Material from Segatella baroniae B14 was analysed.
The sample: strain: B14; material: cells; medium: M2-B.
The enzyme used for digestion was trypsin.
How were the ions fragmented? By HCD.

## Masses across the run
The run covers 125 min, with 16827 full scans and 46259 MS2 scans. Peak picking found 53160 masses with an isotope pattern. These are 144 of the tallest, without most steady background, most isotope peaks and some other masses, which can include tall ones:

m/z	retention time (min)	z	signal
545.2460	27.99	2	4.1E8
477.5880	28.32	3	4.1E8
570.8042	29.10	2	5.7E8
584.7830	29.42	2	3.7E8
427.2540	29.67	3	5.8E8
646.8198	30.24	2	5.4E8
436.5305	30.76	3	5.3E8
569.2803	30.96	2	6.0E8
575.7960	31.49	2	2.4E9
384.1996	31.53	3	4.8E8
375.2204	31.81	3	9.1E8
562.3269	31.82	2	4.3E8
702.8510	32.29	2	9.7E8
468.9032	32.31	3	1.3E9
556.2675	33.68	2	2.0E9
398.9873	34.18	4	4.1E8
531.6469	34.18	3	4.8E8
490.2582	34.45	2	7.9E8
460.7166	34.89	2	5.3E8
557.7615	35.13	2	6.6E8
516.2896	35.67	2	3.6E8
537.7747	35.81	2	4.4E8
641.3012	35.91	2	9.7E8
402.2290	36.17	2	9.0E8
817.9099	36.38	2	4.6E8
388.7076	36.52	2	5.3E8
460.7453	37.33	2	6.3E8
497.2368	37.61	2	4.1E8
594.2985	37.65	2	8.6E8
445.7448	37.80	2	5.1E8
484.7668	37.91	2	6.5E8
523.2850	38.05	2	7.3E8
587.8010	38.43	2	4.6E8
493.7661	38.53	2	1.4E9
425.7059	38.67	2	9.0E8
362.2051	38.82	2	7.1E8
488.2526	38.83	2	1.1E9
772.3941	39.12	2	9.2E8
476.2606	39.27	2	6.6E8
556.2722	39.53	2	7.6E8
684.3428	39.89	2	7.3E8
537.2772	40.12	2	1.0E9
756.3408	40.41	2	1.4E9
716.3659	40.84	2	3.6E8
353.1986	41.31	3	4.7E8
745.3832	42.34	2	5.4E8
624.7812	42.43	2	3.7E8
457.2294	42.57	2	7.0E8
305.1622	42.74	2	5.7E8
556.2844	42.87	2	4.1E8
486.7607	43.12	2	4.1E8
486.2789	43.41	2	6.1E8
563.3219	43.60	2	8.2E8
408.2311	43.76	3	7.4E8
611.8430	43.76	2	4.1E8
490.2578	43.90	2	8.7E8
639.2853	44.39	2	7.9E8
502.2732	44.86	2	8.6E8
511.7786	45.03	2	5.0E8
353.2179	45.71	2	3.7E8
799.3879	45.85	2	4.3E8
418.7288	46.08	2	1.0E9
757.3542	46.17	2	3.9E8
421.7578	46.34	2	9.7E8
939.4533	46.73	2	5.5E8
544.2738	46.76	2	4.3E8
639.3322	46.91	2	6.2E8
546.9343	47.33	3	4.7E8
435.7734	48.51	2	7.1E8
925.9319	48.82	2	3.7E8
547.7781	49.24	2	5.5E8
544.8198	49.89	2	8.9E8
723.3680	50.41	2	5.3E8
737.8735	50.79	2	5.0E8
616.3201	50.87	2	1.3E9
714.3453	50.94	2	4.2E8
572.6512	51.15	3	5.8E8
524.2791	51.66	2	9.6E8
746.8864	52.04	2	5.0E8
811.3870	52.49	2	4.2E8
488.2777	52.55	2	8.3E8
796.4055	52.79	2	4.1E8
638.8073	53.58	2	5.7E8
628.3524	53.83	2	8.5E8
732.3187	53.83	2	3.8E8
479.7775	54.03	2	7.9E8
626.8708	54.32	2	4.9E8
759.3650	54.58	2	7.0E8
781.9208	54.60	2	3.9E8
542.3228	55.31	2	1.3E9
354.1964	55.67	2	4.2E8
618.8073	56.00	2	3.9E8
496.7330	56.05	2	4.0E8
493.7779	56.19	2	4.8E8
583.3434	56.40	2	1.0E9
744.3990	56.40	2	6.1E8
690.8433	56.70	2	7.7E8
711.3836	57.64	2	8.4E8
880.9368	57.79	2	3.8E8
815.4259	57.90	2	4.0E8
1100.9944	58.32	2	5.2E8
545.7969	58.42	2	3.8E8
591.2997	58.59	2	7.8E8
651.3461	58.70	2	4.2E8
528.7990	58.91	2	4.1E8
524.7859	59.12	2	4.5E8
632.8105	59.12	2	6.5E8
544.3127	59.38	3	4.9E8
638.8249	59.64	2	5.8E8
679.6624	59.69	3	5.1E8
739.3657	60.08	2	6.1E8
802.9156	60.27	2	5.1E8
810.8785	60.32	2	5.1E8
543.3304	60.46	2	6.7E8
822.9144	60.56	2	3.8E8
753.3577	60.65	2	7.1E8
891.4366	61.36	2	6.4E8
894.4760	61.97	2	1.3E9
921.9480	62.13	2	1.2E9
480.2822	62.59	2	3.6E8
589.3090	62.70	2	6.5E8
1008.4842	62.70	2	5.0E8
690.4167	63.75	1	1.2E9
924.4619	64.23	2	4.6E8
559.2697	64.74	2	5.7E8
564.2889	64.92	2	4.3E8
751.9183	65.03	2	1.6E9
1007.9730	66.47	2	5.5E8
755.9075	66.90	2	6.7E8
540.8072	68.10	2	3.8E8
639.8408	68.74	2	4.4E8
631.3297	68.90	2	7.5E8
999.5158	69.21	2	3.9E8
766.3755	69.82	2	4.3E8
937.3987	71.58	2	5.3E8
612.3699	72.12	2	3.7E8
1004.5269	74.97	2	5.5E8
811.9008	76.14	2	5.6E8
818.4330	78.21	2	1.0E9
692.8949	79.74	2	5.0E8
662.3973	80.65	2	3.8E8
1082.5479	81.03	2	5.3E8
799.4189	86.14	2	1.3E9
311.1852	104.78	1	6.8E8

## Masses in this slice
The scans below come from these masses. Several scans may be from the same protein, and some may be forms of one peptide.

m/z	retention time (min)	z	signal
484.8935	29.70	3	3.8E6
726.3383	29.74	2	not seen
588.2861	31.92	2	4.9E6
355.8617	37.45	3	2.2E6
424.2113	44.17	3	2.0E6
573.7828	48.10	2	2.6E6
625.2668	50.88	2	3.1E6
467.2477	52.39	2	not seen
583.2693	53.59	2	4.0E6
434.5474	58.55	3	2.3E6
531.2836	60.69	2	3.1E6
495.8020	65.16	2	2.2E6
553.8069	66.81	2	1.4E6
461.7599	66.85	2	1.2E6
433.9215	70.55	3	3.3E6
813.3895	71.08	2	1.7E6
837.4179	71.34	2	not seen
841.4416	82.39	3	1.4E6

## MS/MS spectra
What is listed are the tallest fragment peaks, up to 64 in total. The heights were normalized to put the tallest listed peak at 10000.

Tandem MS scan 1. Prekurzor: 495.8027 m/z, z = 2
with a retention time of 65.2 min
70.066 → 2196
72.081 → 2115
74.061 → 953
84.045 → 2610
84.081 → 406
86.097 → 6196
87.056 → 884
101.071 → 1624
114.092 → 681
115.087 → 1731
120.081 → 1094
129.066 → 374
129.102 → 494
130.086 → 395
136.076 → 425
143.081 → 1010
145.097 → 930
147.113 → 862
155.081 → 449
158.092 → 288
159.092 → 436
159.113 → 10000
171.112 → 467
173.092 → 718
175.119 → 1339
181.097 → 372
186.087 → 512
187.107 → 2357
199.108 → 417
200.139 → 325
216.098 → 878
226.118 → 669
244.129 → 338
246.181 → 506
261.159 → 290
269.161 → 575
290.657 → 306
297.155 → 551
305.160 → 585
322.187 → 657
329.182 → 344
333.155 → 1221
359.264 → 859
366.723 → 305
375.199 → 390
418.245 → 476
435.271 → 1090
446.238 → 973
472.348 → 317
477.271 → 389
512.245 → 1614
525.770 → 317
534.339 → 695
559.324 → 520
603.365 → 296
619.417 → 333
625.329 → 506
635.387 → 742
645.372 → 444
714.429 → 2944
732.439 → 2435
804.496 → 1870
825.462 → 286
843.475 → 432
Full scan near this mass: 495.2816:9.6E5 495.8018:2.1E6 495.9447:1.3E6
Top candidate: SVANFILVK
Match confidence: confident, 99%
Peaks accounted for: 72.081: Imm-V; 84.081: Imm-K-NH3; 86.097: Imm-L/I; 87.056: Imm-N; 120.081: Imm-F; 129.102: y(1)-H2O; 130.086: y(1)-NH3; 147.113: y(1); 159.113: a(2); 187.107: b(2); 246.181: y(2); 333.155: internal ANF; 359.264: y(3); 375.199: internal NFI; 446.238: internal ANFI; 472.348: y(4); 619.417: y(5); 804.496: y(7)

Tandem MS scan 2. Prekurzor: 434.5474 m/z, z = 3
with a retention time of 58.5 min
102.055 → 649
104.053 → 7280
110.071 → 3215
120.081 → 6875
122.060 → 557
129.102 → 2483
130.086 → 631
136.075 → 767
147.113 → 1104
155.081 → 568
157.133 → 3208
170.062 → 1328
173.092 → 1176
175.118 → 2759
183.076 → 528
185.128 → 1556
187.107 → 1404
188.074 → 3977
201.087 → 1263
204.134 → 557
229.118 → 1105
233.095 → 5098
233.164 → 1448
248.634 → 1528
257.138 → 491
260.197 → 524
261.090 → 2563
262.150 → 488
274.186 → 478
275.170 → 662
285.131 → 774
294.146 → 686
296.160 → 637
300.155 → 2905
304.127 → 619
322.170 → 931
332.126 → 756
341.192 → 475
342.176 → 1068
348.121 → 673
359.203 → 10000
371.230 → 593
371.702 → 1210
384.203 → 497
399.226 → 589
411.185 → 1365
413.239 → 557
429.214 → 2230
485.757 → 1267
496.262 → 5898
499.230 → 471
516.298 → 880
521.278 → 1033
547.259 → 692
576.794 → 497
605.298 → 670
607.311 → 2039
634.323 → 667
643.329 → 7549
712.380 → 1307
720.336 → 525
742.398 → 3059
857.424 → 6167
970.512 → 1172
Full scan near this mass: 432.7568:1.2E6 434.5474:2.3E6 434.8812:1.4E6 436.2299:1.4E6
Top candidate: MEALDVFHPSR
Match confidence: confident, 99%
Peaks accounted for: 102.055: Imm-E; 104.053: Imm-M; 110.071: Imm-H; 120.081: Imm-F; 157.133: internal AL-CO; 173.092: internal EA-CO; 175.118: y(1); 183.076: internal EA-H2O; 185.128: internal AL; 201.087: internal EA; 229.118: internal LD; 233.095: a(2); 248.634: y(4)++; 261.090: b(2); 262.150: y(2); 300.155: internal ALD; 322.170: y(5)++; 332.126: b(3); 341.192: y(3)-H2O; 342.176: y(3)-NH3; 359.203: y(3); 371.702: y(6)++; 384.203: internal VFH; 399.226: internal ALDV; 429.214: y(7)++; 485.757: y(8)++; 496.262: y(4); 499.230: internal DVFH; 521.278: y(9)++; 576.794: y(10)-H2O++; 643.329: y(5); 742.398: y(6); 857.424: y(7); 970.512: y(8)

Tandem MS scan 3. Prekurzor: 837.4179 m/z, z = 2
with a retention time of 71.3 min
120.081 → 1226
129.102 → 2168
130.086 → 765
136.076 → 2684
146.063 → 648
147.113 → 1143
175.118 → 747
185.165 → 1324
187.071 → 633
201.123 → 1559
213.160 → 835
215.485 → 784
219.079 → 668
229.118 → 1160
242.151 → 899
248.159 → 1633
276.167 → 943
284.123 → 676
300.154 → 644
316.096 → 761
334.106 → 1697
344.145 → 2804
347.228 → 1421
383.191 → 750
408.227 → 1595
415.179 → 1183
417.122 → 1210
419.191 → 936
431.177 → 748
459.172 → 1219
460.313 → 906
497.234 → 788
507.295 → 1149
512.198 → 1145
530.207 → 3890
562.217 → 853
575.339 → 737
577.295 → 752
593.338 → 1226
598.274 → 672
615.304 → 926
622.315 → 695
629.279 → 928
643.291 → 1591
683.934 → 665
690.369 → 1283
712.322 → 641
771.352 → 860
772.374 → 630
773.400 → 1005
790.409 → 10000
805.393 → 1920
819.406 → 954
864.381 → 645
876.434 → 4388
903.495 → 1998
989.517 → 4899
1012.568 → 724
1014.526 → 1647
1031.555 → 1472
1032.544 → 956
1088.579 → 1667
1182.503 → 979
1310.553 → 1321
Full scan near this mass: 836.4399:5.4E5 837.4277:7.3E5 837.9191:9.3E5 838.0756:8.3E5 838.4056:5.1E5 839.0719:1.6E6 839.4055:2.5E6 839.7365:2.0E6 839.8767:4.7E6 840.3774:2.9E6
Top candidate: ADIDDIQIPADVNFK
Match confidence: confident, 99%
Peaks accounted for: 120.081: Imm-F; 129.102: y(1)-H2O; 130.086: y(1)-NH3; 147.113: y(1); 187.071: b(2); 284.123: internal PAD; 300.154: b(3); 344.145: internal DID; 383.191: internal PADV; 408.227: y(3); 415.179: b(4); 459.172: internal DIDD; 497.234: internal PADVN; 507.295: y(4); 512.198: b(5)-H2O; 530.207: b(5); 622.315: y(5); 643.291: b(6); 771.352: b(7); 790.409: y(7); 903.495: y(8); 1014.526: y(9)-NH3; 1031.555: y(9)
Likely co-fragmented peptide: MSDIDVDKYDQLVIADDDIVTK [z=3] - 219.079: b(2); 248.159: y(2); 334.106: b(3); 347.228: y(3); 460.313: y(4); 562.217: b(5); 575.339: y(5); 690.369: y(6); 805.393: y(7); 876.434: y(8); 989.517: y(9); 1088.579: y(10); 1182.503: b(10); 1310.553: b(11)

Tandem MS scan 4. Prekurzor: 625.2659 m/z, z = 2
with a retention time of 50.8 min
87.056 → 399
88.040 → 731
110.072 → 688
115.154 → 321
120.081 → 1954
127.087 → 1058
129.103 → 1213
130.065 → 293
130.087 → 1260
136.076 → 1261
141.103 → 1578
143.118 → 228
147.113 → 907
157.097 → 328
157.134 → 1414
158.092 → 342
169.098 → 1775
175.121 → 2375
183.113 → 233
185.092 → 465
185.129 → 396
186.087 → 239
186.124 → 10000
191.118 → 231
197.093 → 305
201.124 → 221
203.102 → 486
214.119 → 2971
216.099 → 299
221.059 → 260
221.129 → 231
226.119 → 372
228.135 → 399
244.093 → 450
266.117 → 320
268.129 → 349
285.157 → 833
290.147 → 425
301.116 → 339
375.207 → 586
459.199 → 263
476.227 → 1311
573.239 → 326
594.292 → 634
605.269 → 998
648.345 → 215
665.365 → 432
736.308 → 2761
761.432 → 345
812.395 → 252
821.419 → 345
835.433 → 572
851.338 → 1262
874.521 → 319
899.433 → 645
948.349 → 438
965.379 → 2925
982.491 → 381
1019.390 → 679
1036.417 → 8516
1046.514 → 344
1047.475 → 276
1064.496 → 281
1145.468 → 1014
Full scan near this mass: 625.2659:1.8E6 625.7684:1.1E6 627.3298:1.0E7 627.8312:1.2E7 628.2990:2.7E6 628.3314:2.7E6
Top candidate: NVANDMEWDR
Match confidence: confident, 99%
Peaks accounted for: 87.056: a(1); 88.040: Imm-D; 158.092: y(1)-NH3; 175.121: y(1); 186.087: internal AN; 186.124: a(2); 197.093: b(2)-NH3; 214.119: b(2); 268.129: b(3)-NH3; 285.157: b(3); 290.147: y(2); 301.116: internal AND; 459.199: y(3)-NH3; 476.227: y(3); 605.269: y(4); 736.308: y(5); 851.338: y(6); 948.349: y(7)-NH3; 965.379: y(7); 1019.390: y(8)-NH3; 1036.417: y(8)

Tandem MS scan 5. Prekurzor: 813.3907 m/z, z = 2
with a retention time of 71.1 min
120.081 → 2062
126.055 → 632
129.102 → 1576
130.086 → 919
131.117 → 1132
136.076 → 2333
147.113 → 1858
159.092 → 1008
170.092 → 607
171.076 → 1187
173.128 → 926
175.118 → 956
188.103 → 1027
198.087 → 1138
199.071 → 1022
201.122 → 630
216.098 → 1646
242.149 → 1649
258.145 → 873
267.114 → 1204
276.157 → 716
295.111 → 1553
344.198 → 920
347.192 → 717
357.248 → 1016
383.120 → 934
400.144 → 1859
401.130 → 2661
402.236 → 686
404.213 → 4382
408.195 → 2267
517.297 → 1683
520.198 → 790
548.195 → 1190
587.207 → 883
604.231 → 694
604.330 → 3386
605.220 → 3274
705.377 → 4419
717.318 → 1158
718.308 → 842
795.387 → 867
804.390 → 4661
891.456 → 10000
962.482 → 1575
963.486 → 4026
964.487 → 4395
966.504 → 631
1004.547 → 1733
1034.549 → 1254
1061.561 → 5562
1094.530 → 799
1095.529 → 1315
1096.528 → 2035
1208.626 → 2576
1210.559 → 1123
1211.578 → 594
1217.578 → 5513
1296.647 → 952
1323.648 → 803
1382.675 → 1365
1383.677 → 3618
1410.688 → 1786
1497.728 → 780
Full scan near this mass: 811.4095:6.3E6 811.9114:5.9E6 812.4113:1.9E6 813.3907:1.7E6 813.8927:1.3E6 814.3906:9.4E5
Top candidate: QSSDFGIWTSIGAEK
Match confidence: confident, 99%
Peaks accounted for: 120.081: Imm-F; 129.102: y(1)-H2O; 130.086: y(1)-NH3; 147.113: y(1); 159.092: Imm-W; 173.128: internal SI-CO; 188.103: a(2); 198.087: b(2)-H2O; 199.071: b(2)-NH3; 201.122: internal SI; 216.098: b(2); 242.149: internal IGA; 258.145: y(2)-H2O; 276.157: y(2); 347.192: y(3); 400.144: b(4)-H2O; 401.130: b(4)-NH3; 404.213: y(4); 517.297: y(5); 548.195: b(5)-NH3; 604.231: b(6)-H2O; 604.330: y(6); 605.220: b(6)-NH3; 705.377: y(7); 717.318: b(7)-H2O; 718.308: b(7)-NH3; 804.390: parent-H2O++; 891.456: y(8); 1004.547: y(9); 1061.561: y(10); 1208.626: y(11); 1323.648: y(12); 1410.688: y(13); 1497.728: y(14)

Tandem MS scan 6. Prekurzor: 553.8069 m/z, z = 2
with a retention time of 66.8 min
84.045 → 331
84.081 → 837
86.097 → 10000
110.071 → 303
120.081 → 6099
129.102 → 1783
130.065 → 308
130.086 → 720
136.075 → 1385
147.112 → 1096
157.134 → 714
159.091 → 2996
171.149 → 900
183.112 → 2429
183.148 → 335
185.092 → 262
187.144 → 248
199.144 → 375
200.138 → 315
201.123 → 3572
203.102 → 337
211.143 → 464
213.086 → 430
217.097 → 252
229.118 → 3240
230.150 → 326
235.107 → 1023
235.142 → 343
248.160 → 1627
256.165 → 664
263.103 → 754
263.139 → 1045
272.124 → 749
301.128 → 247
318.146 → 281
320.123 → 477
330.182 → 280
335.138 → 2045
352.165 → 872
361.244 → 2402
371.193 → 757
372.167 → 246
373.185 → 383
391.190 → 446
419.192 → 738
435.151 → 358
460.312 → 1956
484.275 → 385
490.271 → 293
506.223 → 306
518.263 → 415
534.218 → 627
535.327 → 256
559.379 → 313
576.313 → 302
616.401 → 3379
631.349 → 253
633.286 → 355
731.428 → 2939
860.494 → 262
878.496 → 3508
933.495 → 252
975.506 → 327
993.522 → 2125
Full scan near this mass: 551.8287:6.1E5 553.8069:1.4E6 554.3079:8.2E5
Top candidate: LDFDGVVLTK
Match confidence: confident, 99%
Peaks accounted for: 84.081: Imm-K-NH3; 86.097: Imm-L/I; 120.081: Imm-F; 129.102: y(1)-H2O; 130.086: y(1)-NH3; 147.112: y(1); 171.149: internal VV-CO; 199.144: internal VV; 201.123: a(2); 229.118: b(2); 230.150: y(2)-H2O; 235.107: internal DF-CO; 248.160: y(2); 256.165: internal GVV; 263.103: internal DF; 272.124: internal DGV; 320.123: internal FDG; 361.244: y(3); 371.193: internal DGVV; 419.192: internal FDGV; 435.151: internal DFDG; 460.312: y(4); 559.379: y(5); 616.401: y(6); 731.428: y(7); 878.496: y(8); 975.506: y(9)-H2O; 993.522: y(9)

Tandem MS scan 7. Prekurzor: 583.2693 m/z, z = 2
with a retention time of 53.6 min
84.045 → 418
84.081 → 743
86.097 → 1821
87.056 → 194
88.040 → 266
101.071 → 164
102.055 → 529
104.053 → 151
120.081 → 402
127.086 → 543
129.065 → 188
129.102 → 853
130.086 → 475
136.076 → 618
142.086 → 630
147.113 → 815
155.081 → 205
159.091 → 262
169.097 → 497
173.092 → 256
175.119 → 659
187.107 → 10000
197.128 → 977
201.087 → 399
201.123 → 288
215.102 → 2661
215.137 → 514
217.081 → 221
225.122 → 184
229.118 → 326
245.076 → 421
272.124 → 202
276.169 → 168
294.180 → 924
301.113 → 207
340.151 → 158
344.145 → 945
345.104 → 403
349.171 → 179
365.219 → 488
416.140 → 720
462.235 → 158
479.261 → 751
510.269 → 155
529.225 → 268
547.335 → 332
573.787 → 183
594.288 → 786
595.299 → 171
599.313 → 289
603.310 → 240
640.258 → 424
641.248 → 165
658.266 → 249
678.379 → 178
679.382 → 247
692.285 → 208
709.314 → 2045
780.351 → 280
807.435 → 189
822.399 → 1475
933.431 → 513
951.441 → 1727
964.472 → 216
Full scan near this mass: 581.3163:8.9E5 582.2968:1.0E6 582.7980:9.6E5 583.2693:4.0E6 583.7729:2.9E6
Top candidate: DVEIDDNAFK
Match confidence: confident, 99%
Peaks accounted for: 84.045: Imm-E-H2O; 84.081: Imm-K-NH3; 86.097: Imm-L/I; 87.056: Imm-N; 88.040: a(1); 102.055: Imm-E; 120.081: Imm-F; 129.102: y(1)-H2O; 130.086: y(1)-NH3; 147.113: y(1); 187.107: a(2); 201.123: internal VE-CO; 215.102: b(2); 229.118: internal VE; 276.169: y(2)-H2O; 294.180: y(2); 301.113: internal DNA; 344.145: b(3); 345.104: internal DDN; 365.219: y(3); 416.140: internal DDNA; 462.235: y(4)-NH3; 479.261: y(4); 594.288: y(5); 692.285: y(6)-NH3; 709.314: y(6); 822.399: y(7); 933.431: y(8)-H2O; 951.441: y(8)

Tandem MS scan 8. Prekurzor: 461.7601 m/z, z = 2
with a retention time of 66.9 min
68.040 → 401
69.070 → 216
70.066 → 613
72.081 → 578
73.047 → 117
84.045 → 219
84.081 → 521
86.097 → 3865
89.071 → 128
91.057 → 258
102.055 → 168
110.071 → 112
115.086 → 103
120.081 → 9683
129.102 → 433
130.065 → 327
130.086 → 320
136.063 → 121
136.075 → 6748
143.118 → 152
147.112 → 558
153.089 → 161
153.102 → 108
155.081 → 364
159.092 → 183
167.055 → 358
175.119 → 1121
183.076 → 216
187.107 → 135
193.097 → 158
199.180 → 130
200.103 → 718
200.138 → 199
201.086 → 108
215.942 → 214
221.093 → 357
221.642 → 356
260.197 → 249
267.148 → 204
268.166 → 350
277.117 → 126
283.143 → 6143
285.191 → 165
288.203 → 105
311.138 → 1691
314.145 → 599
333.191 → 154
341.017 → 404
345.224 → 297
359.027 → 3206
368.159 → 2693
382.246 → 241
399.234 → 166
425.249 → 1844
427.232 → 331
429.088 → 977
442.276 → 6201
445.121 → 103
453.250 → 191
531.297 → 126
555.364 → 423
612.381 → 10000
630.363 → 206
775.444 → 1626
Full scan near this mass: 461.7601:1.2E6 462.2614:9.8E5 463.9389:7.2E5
Top candidate: FYGLPGLR
Match confidence: confident, 99%
Peaks accounted for: 70.066: Imm-P; 86.097: Imm-L/I; 120.081: Imm-F; 136.075: Imm-Y; 155.081: internal PG; 175.119: y(1); 193.097: internal YG-CO; 221.093: internal YG; 221.642: y(4)++; 268.166: internal GLP; 283.143: a(2); 288.203: y(2); 311.138: b(2); 345.224: y(3); 368.159: b(3); 425.249: y(4)-NH3; 442.276: y(4); 453.250: parent-NH3++; 555.364: y(5); 612.381: y(6); 775.444: y(7)

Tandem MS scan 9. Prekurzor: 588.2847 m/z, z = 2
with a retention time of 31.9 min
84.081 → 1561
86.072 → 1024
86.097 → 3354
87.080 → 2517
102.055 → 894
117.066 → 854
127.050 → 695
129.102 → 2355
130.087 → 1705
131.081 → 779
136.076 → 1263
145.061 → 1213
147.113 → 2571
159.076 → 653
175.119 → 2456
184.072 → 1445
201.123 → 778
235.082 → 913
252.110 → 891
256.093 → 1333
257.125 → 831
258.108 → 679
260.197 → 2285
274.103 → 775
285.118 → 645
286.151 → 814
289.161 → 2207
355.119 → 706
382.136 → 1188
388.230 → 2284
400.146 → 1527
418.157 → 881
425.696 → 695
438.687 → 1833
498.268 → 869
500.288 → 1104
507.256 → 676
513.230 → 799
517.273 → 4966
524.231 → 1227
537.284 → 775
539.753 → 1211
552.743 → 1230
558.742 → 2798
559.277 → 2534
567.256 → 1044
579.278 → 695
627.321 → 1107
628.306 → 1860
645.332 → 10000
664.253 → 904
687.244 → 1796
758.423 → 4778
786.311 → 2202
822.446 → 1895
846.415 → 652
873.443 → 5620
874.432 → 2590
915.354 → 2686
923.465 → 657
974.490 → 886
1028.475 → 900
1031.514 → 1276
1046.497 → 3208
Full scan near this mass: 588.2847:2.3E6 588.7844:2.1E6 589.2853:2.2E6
Top candidate: GSGTDIQEVNR
Match confidence: confident, 99%
Peaks accounted for: 86.097: Imm-L/I; 102.055: Imm-E; 117.066: a(2); 127.050: b(2)-H2O; 131.081: internal GT-CO; 145.061: b(2); 159.076: internal GT; 175.119: y(1); 184.072: b(3)-H2O; 256.093: internal GTD-H2O; 258.108: internal QE; 274.103: internal GTD; 285.118: b(4)-H2O; 289.161: y(2); 388.230: y(3); 400.146: b(5)-H2O; 418.157: b(5); 507.256: y(9)-H2O++; 513.230: b(6)-H2O; 517.273: y(4); 579.278: parent-H2O++; 627.321: y(5)-H2O; 628.306: y(5)-NH3; 645.332: y(5); 758.423: y(6); 873.443: y(7); 974.490: y(8); 1031.514: y(9)

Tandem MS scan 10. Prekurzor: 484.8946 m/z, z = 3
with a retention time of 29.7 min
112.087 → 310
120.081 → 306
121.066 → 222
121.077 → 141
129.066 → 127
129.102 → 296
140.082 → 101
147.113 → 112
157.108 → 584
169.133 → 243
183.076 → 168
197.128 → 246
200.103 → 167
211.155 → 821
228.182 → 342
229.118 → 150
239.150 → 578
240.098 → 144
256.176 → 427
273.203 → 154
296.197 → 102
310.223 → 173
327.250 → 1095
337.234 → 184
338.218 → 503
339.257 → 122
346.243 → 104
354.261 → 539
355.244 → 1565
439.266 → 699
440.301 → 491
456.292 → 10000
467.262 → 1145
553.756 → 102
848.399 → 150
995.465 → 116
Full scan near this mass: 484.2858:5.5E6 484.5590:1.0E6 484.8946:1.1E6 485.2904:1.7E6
Top candidate: AQEQFDEEEAKK at M+1
Match confidence: fairly confident, 90%
Peaks accounted for: 120.081: Imm-F; 129.102: y(1)-H2O; 147.113: y(1); 183.076: b(2)-NH3; 200.103: b(2); 346.243: y(3); 553.756: y(9)-NH3++; 848.399: y(7); 995.465: y(8)

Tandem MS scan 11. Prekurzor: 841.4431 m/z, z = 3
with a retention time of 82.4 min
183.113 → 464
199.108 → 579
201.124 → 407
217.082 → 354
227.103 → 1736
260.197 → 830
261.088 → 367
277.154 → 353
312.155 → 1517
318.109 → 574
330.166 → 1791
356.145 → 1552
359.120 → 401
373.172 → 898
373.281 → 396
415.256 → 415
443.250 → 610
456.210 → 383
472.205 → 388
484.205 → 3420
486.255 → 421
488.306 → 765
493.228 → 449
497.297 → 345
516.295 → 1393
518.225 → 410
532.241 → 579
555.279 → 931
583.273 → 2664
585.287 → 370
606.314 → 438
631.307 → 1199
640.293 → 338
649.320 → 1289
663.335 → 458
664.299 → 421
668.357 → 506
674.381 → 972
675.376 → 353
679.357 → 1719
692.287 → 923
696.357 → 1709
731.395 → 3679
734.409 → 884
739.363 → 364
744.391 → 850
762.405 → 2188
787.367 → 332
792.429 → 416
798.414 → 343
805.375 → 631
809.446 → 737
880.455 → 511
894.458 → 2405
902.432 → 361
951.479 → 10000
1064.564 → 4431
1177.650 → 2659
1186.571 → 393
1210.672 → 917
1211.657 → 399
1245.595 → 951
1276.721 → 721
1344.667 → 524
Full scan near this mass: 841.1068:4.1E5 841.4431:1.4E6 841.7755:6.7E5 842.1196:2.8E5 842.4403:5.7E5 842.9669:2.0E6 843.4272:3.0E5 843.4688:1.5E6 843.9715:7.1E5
Top candidate: LSEIYGVPEEQVLLGYGGEDILK at M+1
Match confidence: confident, 99%
Peaks accounted for: 183.113: b(2)-H2O; 199.108: internal PE-CO; 201.124: b(2); 217.082: internal SE; 227.103: internal PE; 260.197: y(2); 277.154: internal IY; 312.155: b(3)-H2O; 330.166: b(3); 356.145: internal PEE; 359.120: internal GGED; 373.281: y(3); 415.256: a(4); 443.250: b(4); 484.205: internal PEEQ; 488.306: y(4); 493.228: internal SEIY; 583.273: internal PEEQV; 606.314: b(5); 663.335: b(6); 696.357: internal PEEQVL; 731.395: y(7); 734.409: a(7); 744.391: b(7)-H2O; 762.405: b(7); 880.455: y(16)++; 894.458: y(8); 951.479: y(9); 1064.564: y(10); 1177.650: y(11); 1245.595: b(11); 1276.721: y(12); 1344.667: b(12)

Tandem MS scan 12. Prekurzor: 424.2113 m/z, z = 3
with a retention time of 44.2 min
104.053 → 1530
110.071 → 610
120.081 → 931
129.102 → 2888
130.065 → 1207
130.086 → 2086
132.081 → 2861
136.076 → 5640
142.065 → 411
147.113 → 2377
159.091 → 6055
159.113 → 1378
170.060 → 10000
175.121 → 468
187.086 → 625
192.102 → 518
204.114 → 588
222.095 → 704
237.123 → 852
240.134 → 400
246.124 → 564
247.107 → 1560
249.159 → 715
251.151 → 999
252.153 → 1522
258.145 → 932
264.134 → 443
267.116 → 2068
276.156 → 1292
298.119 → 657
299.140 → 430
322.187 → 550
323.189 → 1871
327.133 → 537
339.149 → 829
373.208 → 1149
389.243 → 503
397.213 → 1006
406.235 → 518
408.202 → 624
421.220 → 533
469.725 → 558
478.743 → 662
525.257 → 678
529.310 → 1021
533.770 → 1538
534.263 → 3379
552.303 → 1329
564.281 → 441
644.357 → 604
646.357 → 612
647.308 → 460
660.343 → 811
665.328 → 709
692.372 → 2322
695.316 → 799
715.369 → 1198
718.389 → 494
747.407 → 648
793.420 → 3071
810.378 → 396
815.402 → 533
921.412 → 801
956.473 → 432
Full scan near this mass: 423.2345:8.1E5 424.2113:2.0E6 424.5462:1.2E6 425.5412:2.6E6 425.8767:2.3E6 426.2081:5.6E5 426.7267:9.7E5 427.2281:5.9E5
Top candidate: WQYTYRPEK
Match confidence: confident, 99%
Peaks accounted for: 129.102: y(1)-H2O; 130.086: y(1)-NH3; 136.076: Imm-Y; 147.113: y(1); 159.091: Imm-W; 258.145: y(2)-H2O; 276.156: y(2); 298.119: b(2)-NH3; 373.208: y(3); 397.213: y(6)++; 421.220: internal TYR; 478.743: y(7)++; 529.310: y(4); 533.770: y(8)-H2O++; 534.263: y(8)-NH3++; 692.372: y(5); 793.420: y(6)

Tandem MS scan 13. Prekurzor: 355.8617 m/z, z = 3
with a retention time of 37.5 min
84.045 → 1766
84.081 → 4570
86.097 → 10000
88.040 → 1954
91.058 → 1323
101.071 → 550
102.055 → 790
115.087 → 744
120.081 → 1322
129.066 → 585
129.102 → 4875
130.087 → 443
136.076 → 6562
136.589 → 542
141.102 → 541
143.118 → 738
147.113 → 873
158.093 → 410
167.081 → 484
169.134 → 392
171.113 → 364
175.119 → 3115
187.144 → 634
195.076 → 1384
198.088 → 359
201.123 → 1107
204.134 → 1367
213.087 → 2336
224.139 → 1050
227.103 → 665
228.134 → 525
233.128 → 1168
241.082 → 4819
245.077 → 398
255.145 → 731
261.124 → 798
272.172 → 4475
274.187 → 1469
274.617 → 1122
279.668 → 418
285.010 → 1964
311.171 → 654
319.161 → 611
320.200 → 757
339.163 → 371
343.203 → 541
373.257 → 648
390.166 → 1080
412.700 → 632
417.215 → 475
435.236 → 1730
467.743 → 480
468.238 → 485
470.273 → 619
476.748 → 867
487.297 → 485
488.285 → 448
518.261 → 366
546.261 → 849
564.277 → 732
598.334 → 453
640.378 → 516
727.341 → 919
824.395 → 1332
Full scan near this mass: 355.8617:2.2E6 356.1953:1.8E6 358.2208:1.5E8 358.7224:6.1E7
Top candidate: IKPYEYPR
Match confidence: confident, 99%
Peaks accounted for: 84.045: Imm-E-H2O; 84.081: Imm-K-NH3; 86.097: Imm-L/I; 102.055: Imm-E; 136.076: Imm-Y; 136.589: y(2)++; 158.093: y(1)-NH3; 175.119: y(1); 255.145: y(2)-NH3; 272.172: y(2); 390.166: internal PYE; 412.700: y(6)++; 435.236: y(3); 467.743: y(7)-H2O++; 468.238: y(7)-NH3++; 476.748: y(7)++; 518.261: internal KPYE; 564.277: y(4); 727.341: y(5); 824.395: y(6)

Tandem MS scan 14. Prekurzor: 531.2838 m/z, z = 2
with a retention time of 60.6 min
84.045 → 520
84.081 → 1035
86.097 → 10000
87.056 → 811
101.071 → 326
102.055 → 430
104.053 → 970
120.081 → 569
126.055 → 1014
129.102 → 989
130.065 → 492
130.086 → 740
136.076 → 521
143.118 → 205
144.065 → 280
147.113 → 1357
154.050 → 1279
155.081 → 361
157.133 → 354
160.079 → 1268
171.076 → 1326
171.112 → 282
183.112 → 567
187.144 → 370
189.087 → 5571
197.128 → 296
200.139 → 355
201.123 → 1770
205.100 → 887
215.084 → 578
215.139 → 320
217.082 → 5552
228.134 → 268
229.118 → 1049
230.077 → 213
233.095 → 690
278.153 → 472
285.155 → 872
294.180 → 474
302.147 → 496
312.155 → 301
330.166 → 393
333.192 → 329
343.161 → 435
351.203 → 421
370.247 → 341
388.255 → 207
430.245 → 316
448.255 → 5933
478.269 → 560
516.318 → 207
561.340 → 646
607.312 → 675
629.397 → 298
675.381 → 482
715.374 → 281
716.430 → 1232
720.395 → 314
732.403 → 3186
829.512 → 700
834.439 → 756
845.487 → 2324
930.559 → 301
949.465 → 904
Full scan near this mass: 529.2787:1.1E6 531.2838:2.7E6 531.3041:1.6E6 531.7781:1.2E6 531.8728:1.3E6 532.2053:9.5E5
Top candidate: SELGNLPGFK
Match confidence: confident, 99%
Peaks accounted for: 84.045: Imm-E-H2O; 84.081: Imm-K-NH3; 86.097: Imm-L/I; 87.056: Imm-N; 102.055: Imm-E; 120.081: Imm-F; 129.102: y(1)-H2O; 130.086: y(1)-NH3; 143.118: internal LG-CO; 147.113: y(1); 155.081: internal PG; 171.112: internal LG; 189.087: a(2); 200.139: internal NL-CO; 217.082: b(2); 228.134: internal NL; 285.155: internal LGN; 294.180: y(2); 302.147: internal PGF; 312.155: b(3)-H2O; 330.166: b(3); 333.192: y(3)-H2O; 351.203: y(3); 430.245: y(4)-H2O; 448.255: y(4); 561.340: y(5); 675.381: y(6); 715.374: y(7)-NH3; 732.403: y(7); 845.487: y(8)

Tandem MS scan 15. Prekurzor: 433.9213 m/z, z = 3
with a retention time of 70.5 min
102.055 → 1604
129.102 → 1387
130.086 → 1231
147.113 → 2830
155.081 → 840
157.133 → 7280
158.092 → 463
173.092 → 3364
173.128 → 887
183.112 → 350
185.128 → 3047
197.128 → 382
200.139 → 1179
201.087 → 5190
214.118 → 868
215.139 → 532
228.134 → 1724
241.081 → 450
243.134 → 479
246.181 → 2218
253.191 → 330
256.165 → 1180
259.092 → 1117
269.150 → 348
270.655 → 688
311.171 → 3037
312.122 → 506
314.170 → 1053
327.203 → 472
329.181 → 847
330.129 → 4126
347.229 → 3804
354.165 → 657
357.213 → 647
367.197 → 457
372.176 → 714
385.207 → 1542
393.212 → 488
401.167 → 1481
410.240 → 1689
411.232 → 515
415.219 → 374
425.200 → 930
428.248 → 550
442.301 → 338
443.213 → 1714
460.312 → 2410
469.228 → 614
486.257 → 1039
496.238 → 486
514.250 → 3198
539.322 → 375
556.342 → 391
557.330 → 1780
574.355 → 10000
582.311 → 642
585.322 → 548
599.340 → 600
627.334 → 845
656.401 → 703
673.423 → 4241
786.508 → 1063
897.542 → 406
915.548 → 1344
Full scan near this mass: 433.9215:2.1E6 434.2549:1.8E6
Top candidate: unassigned

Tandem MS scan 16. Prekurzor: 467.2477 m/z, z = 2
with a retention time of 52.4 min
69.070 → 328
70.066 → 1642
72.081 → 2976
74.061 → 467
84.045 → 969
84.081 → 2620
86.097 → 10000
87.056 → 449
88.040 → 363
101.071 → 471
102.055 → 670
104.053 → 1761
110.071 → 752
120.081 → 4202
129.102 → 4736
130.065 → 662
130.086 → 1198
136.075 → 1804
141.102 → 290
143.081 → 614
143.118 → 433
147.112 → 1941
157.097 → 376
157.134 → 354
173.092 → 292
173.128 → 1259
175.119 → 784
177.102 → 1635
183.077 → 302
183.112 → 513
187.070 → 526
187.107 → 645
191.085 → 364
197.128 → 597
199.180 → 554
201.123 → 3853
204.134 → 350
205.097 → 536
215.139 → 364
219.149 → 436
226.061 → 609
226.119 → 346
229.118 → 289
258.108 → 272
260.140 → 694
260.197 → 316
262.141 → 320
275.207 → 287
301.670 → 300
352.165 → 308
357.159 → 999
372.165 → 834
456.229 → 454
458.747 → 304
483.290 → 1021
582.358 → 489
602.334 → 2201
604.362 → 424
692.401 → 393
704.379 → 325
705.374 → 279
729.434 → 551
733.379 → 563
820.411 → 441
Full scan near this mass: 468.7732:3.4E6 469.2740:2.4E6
Top candidate: ISMPMQVK
Match confidence: confident, 98%
Peaks accounted for: 70.066: Imm-P; 72.081: Imm-V; 84.045: Imm-Q-NH3; 84.081: Imm-K-NH3; 86.097: Imm-L/I; 101.071: Imm-Q; 104.053: Imm-M; 129.102: y(1)-H2O; 130.086: y(1)-NH3; 147.112: y(1); 173.128: a(2); 183.112: b(2)-H2O; 201.123: b(2); 301.670: y(5)++; 357.159: internal PMQ; 456.229: internal PMQV; 602.334: y(5); 733.379: y(6); 820.411: y(7)

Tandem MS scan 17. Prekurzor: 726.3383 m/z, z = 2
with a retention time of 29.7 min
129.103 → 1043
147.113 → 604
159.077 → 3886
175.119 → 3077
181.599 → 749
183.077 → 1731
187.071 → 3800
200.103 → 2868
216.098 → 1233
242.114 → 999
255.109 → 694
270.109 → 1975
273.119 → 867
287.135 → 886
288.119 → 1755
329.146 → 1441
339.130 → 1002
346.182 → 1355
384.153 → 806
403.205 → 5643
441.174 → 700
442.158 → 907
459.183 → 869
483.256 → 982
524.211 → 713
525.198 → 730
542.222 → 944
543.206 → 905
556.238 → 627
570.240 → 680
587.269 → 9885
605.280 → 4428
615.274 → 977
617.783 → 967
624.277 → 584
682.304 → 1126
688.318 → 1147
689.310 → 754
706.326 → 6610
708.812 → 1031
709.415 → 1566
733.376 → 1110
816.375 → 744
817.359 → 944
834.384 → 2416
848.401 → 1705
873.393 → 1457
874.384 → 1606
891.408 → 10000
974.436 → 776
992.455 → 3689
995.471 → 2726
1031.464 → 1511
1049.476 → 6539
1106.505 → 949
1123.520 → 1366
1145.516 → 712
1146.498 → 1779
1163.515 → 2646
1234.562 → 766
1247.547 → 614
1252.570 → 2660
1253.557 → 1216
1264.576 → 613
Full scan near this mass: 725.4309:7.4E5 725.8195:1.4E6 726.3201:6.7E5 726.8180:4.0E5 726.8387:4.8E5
Top candidate: AQEQFDEEEAKK
Match confidence: confident, 99%
Peaks accounted for: 129.103: y(1)-H2O; 147.113: y(1); 183.077: b(2)-NH3; 200.103: b(2); 329.146: b(3); 617.783: y(10)-H2O++; 682.304: y(11)-NH3++; 733.376: y(6); 848.401: y(7); 995.471: y(8); 1106.505: y(9)-NH3; 1123.520: y(9); 1234.562: y(10)-H2O; 1252.570: y(10)

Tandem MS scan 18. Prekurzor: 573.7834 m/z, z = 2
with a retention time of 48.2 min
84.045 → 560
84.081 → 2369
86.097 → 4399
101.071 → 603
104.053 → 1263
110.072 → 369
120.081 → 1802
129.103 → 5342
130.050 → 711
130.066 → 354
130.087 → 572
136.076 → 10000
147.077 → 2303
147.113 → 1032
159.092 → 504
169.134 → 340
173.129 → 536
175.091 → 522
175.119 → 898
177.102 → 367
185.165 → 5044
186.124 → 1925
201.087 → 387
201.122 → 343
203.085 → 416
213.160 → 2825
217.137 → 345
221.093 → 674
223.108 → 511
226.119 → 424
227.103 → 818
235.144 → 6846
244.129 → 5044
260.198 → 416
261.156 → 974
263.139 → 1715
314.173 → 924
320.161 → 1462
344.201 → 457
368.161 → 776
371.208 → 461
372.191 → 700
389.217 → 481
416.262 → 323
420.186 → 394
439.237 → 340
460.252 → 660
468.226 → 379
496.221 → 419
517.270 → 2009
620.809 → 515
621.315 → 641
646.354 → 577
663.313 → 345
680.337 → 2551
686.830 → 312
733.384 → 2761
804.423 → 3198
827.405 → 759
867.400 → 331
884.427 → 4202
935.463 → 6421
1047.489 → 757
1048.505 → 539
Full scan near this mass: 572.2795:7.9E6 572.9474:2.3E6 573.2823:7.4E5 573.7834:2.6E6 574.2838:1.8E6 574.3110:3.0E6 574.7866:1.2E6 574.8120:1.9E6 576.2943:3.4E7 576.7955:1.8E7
Top candidate: VYGFYGAQNK
Match confidence: confident, 99%
Peaks accounted for: 84.045: Imm-Q-NH3; 84.081: Imm-K-NH3; 101.071: Imm-Q; 120.081: Imm-F; 129.103: y(1)-H2O; 130.087: y(1)-NH3; 136.076: Imm-Y; 147.113: y(1); 221.093: internal YG; 235.144: a(2); 244.129: y(2)-NH3; 261.156: y(2); 263.139: b(2); 320.161: b(3); 368.161: internal YGF; 372.191: y(3)-NH3; 389.217: y(3); 420.186: internal YGAQ; 460.252: y(4); 517.270: y(5); 663.313: y(6)-NH3; 680.337: y(6); 827.405: y(7); 867.400: y(8)-NH3; 884.427: y(8); 1047.489: y(9)
Likely co-fragmented peptide: VIMASETAGIR [z=2] - 175.119: y(1); 213.160: b(2); 344.201: b(3); 416.262: y(4); 646.354: y(6); 733.384: y(7); 804.423: y(8); 935.463: y(9)

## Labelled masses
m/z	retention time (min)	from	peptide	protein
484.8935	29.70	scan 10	AQEQFDEEEAKK at M+1	ffh
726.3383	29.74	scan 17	AQEQFDEEEAKK	ffh
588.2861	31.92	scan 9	GSGTDIQEVNR	ffh
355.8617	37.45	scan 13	IKPYEYPR	Acetyl xylan esterase domain-containing protein (D8DV28)
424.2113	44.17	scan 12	WQYTYRPEK	DUF2490 domain-containing protein (D8DZH3)
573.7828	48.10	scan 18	VYGFYGAQNK	Acetyl xylan esterase domain-containing protein (D8DV28)
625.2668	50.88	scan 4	NVANDMEWDR	Putative histidinol-phosphate aminotransferase (D8DTM3)
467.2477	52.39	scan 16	ISMPMQVK	Uncharacterized protein (D8DVJ6)
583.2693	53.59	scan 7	DVEIDDNAFK	ffh
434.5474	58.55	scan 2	MEALDVFHPSR	ffh
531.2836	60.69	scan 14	SELGNLPGFK	Putative histidinol-phosphate aminotransferase (D8DTM3)
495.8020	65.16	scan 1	SVANFILVK	Putative histidinol-phosphate aminotransferase (D8DTM3)
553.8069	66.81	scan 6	LDFDGVVLTK	ffh
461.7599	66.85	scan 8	FYGLPGLR	Putative histidinol-phosphate aminotransferase (D8DTM3)
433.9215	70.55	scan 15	unknown	-
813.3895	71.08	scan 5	QSSDFGIWTSIGAEK	DUF2490 domain-containing protein (D8DZH3)
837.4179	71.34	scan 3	ADIDDIQIPADVNFK	Uncharacterized protein (D8DVJ6)
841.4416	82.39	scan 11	LSEIYGVPEEQVLLGYGGEDILK at M+1	Putative histidinol-phosphate aminotransferase (D8DTM3)

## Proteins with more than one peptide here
- Scans 1, 4, 8, 11 and 14: 5 peptides of Putative histidinol-phosphate aminotransferase (PBR_1274, D8DTM3, Segatella baroniae). These scans cover residues 48-70, 204-211, 254-263, 268-277 and 281-289 of its 345 residues.
- Scans 2, 6, 7, 9, 10 and 17: 5 peptides of Signal recognition particle protein (ffh, D8DZD4, Segatella baroniae). These scans cover residues 239-248, 278-288, 306-317, 361-370 and 401-411 of its 449 residues.
- Scans 3 and 16: 2 peptides of Uncharacterized protein (PBR_1602, D8DVJ6, Segatella baroniae). These scans cover residues 575-582 and 617-631 of its 699 residues.
- Scans 5 and 12: 2 peptides of DUF2490 domain-containing protein (PBR_2797, D8DZH3, Segatella baroniae). These scans cover residues 13-27 and 125-133 of its 237 residues.
- Scans 13 and 18: 2 peptides of Acetyl xylan esterase domain-containing protein (PBR_1228, D8DV28, Segatella baroniae). These scans cover residues 60-67 and 335-344 of its 398 residues.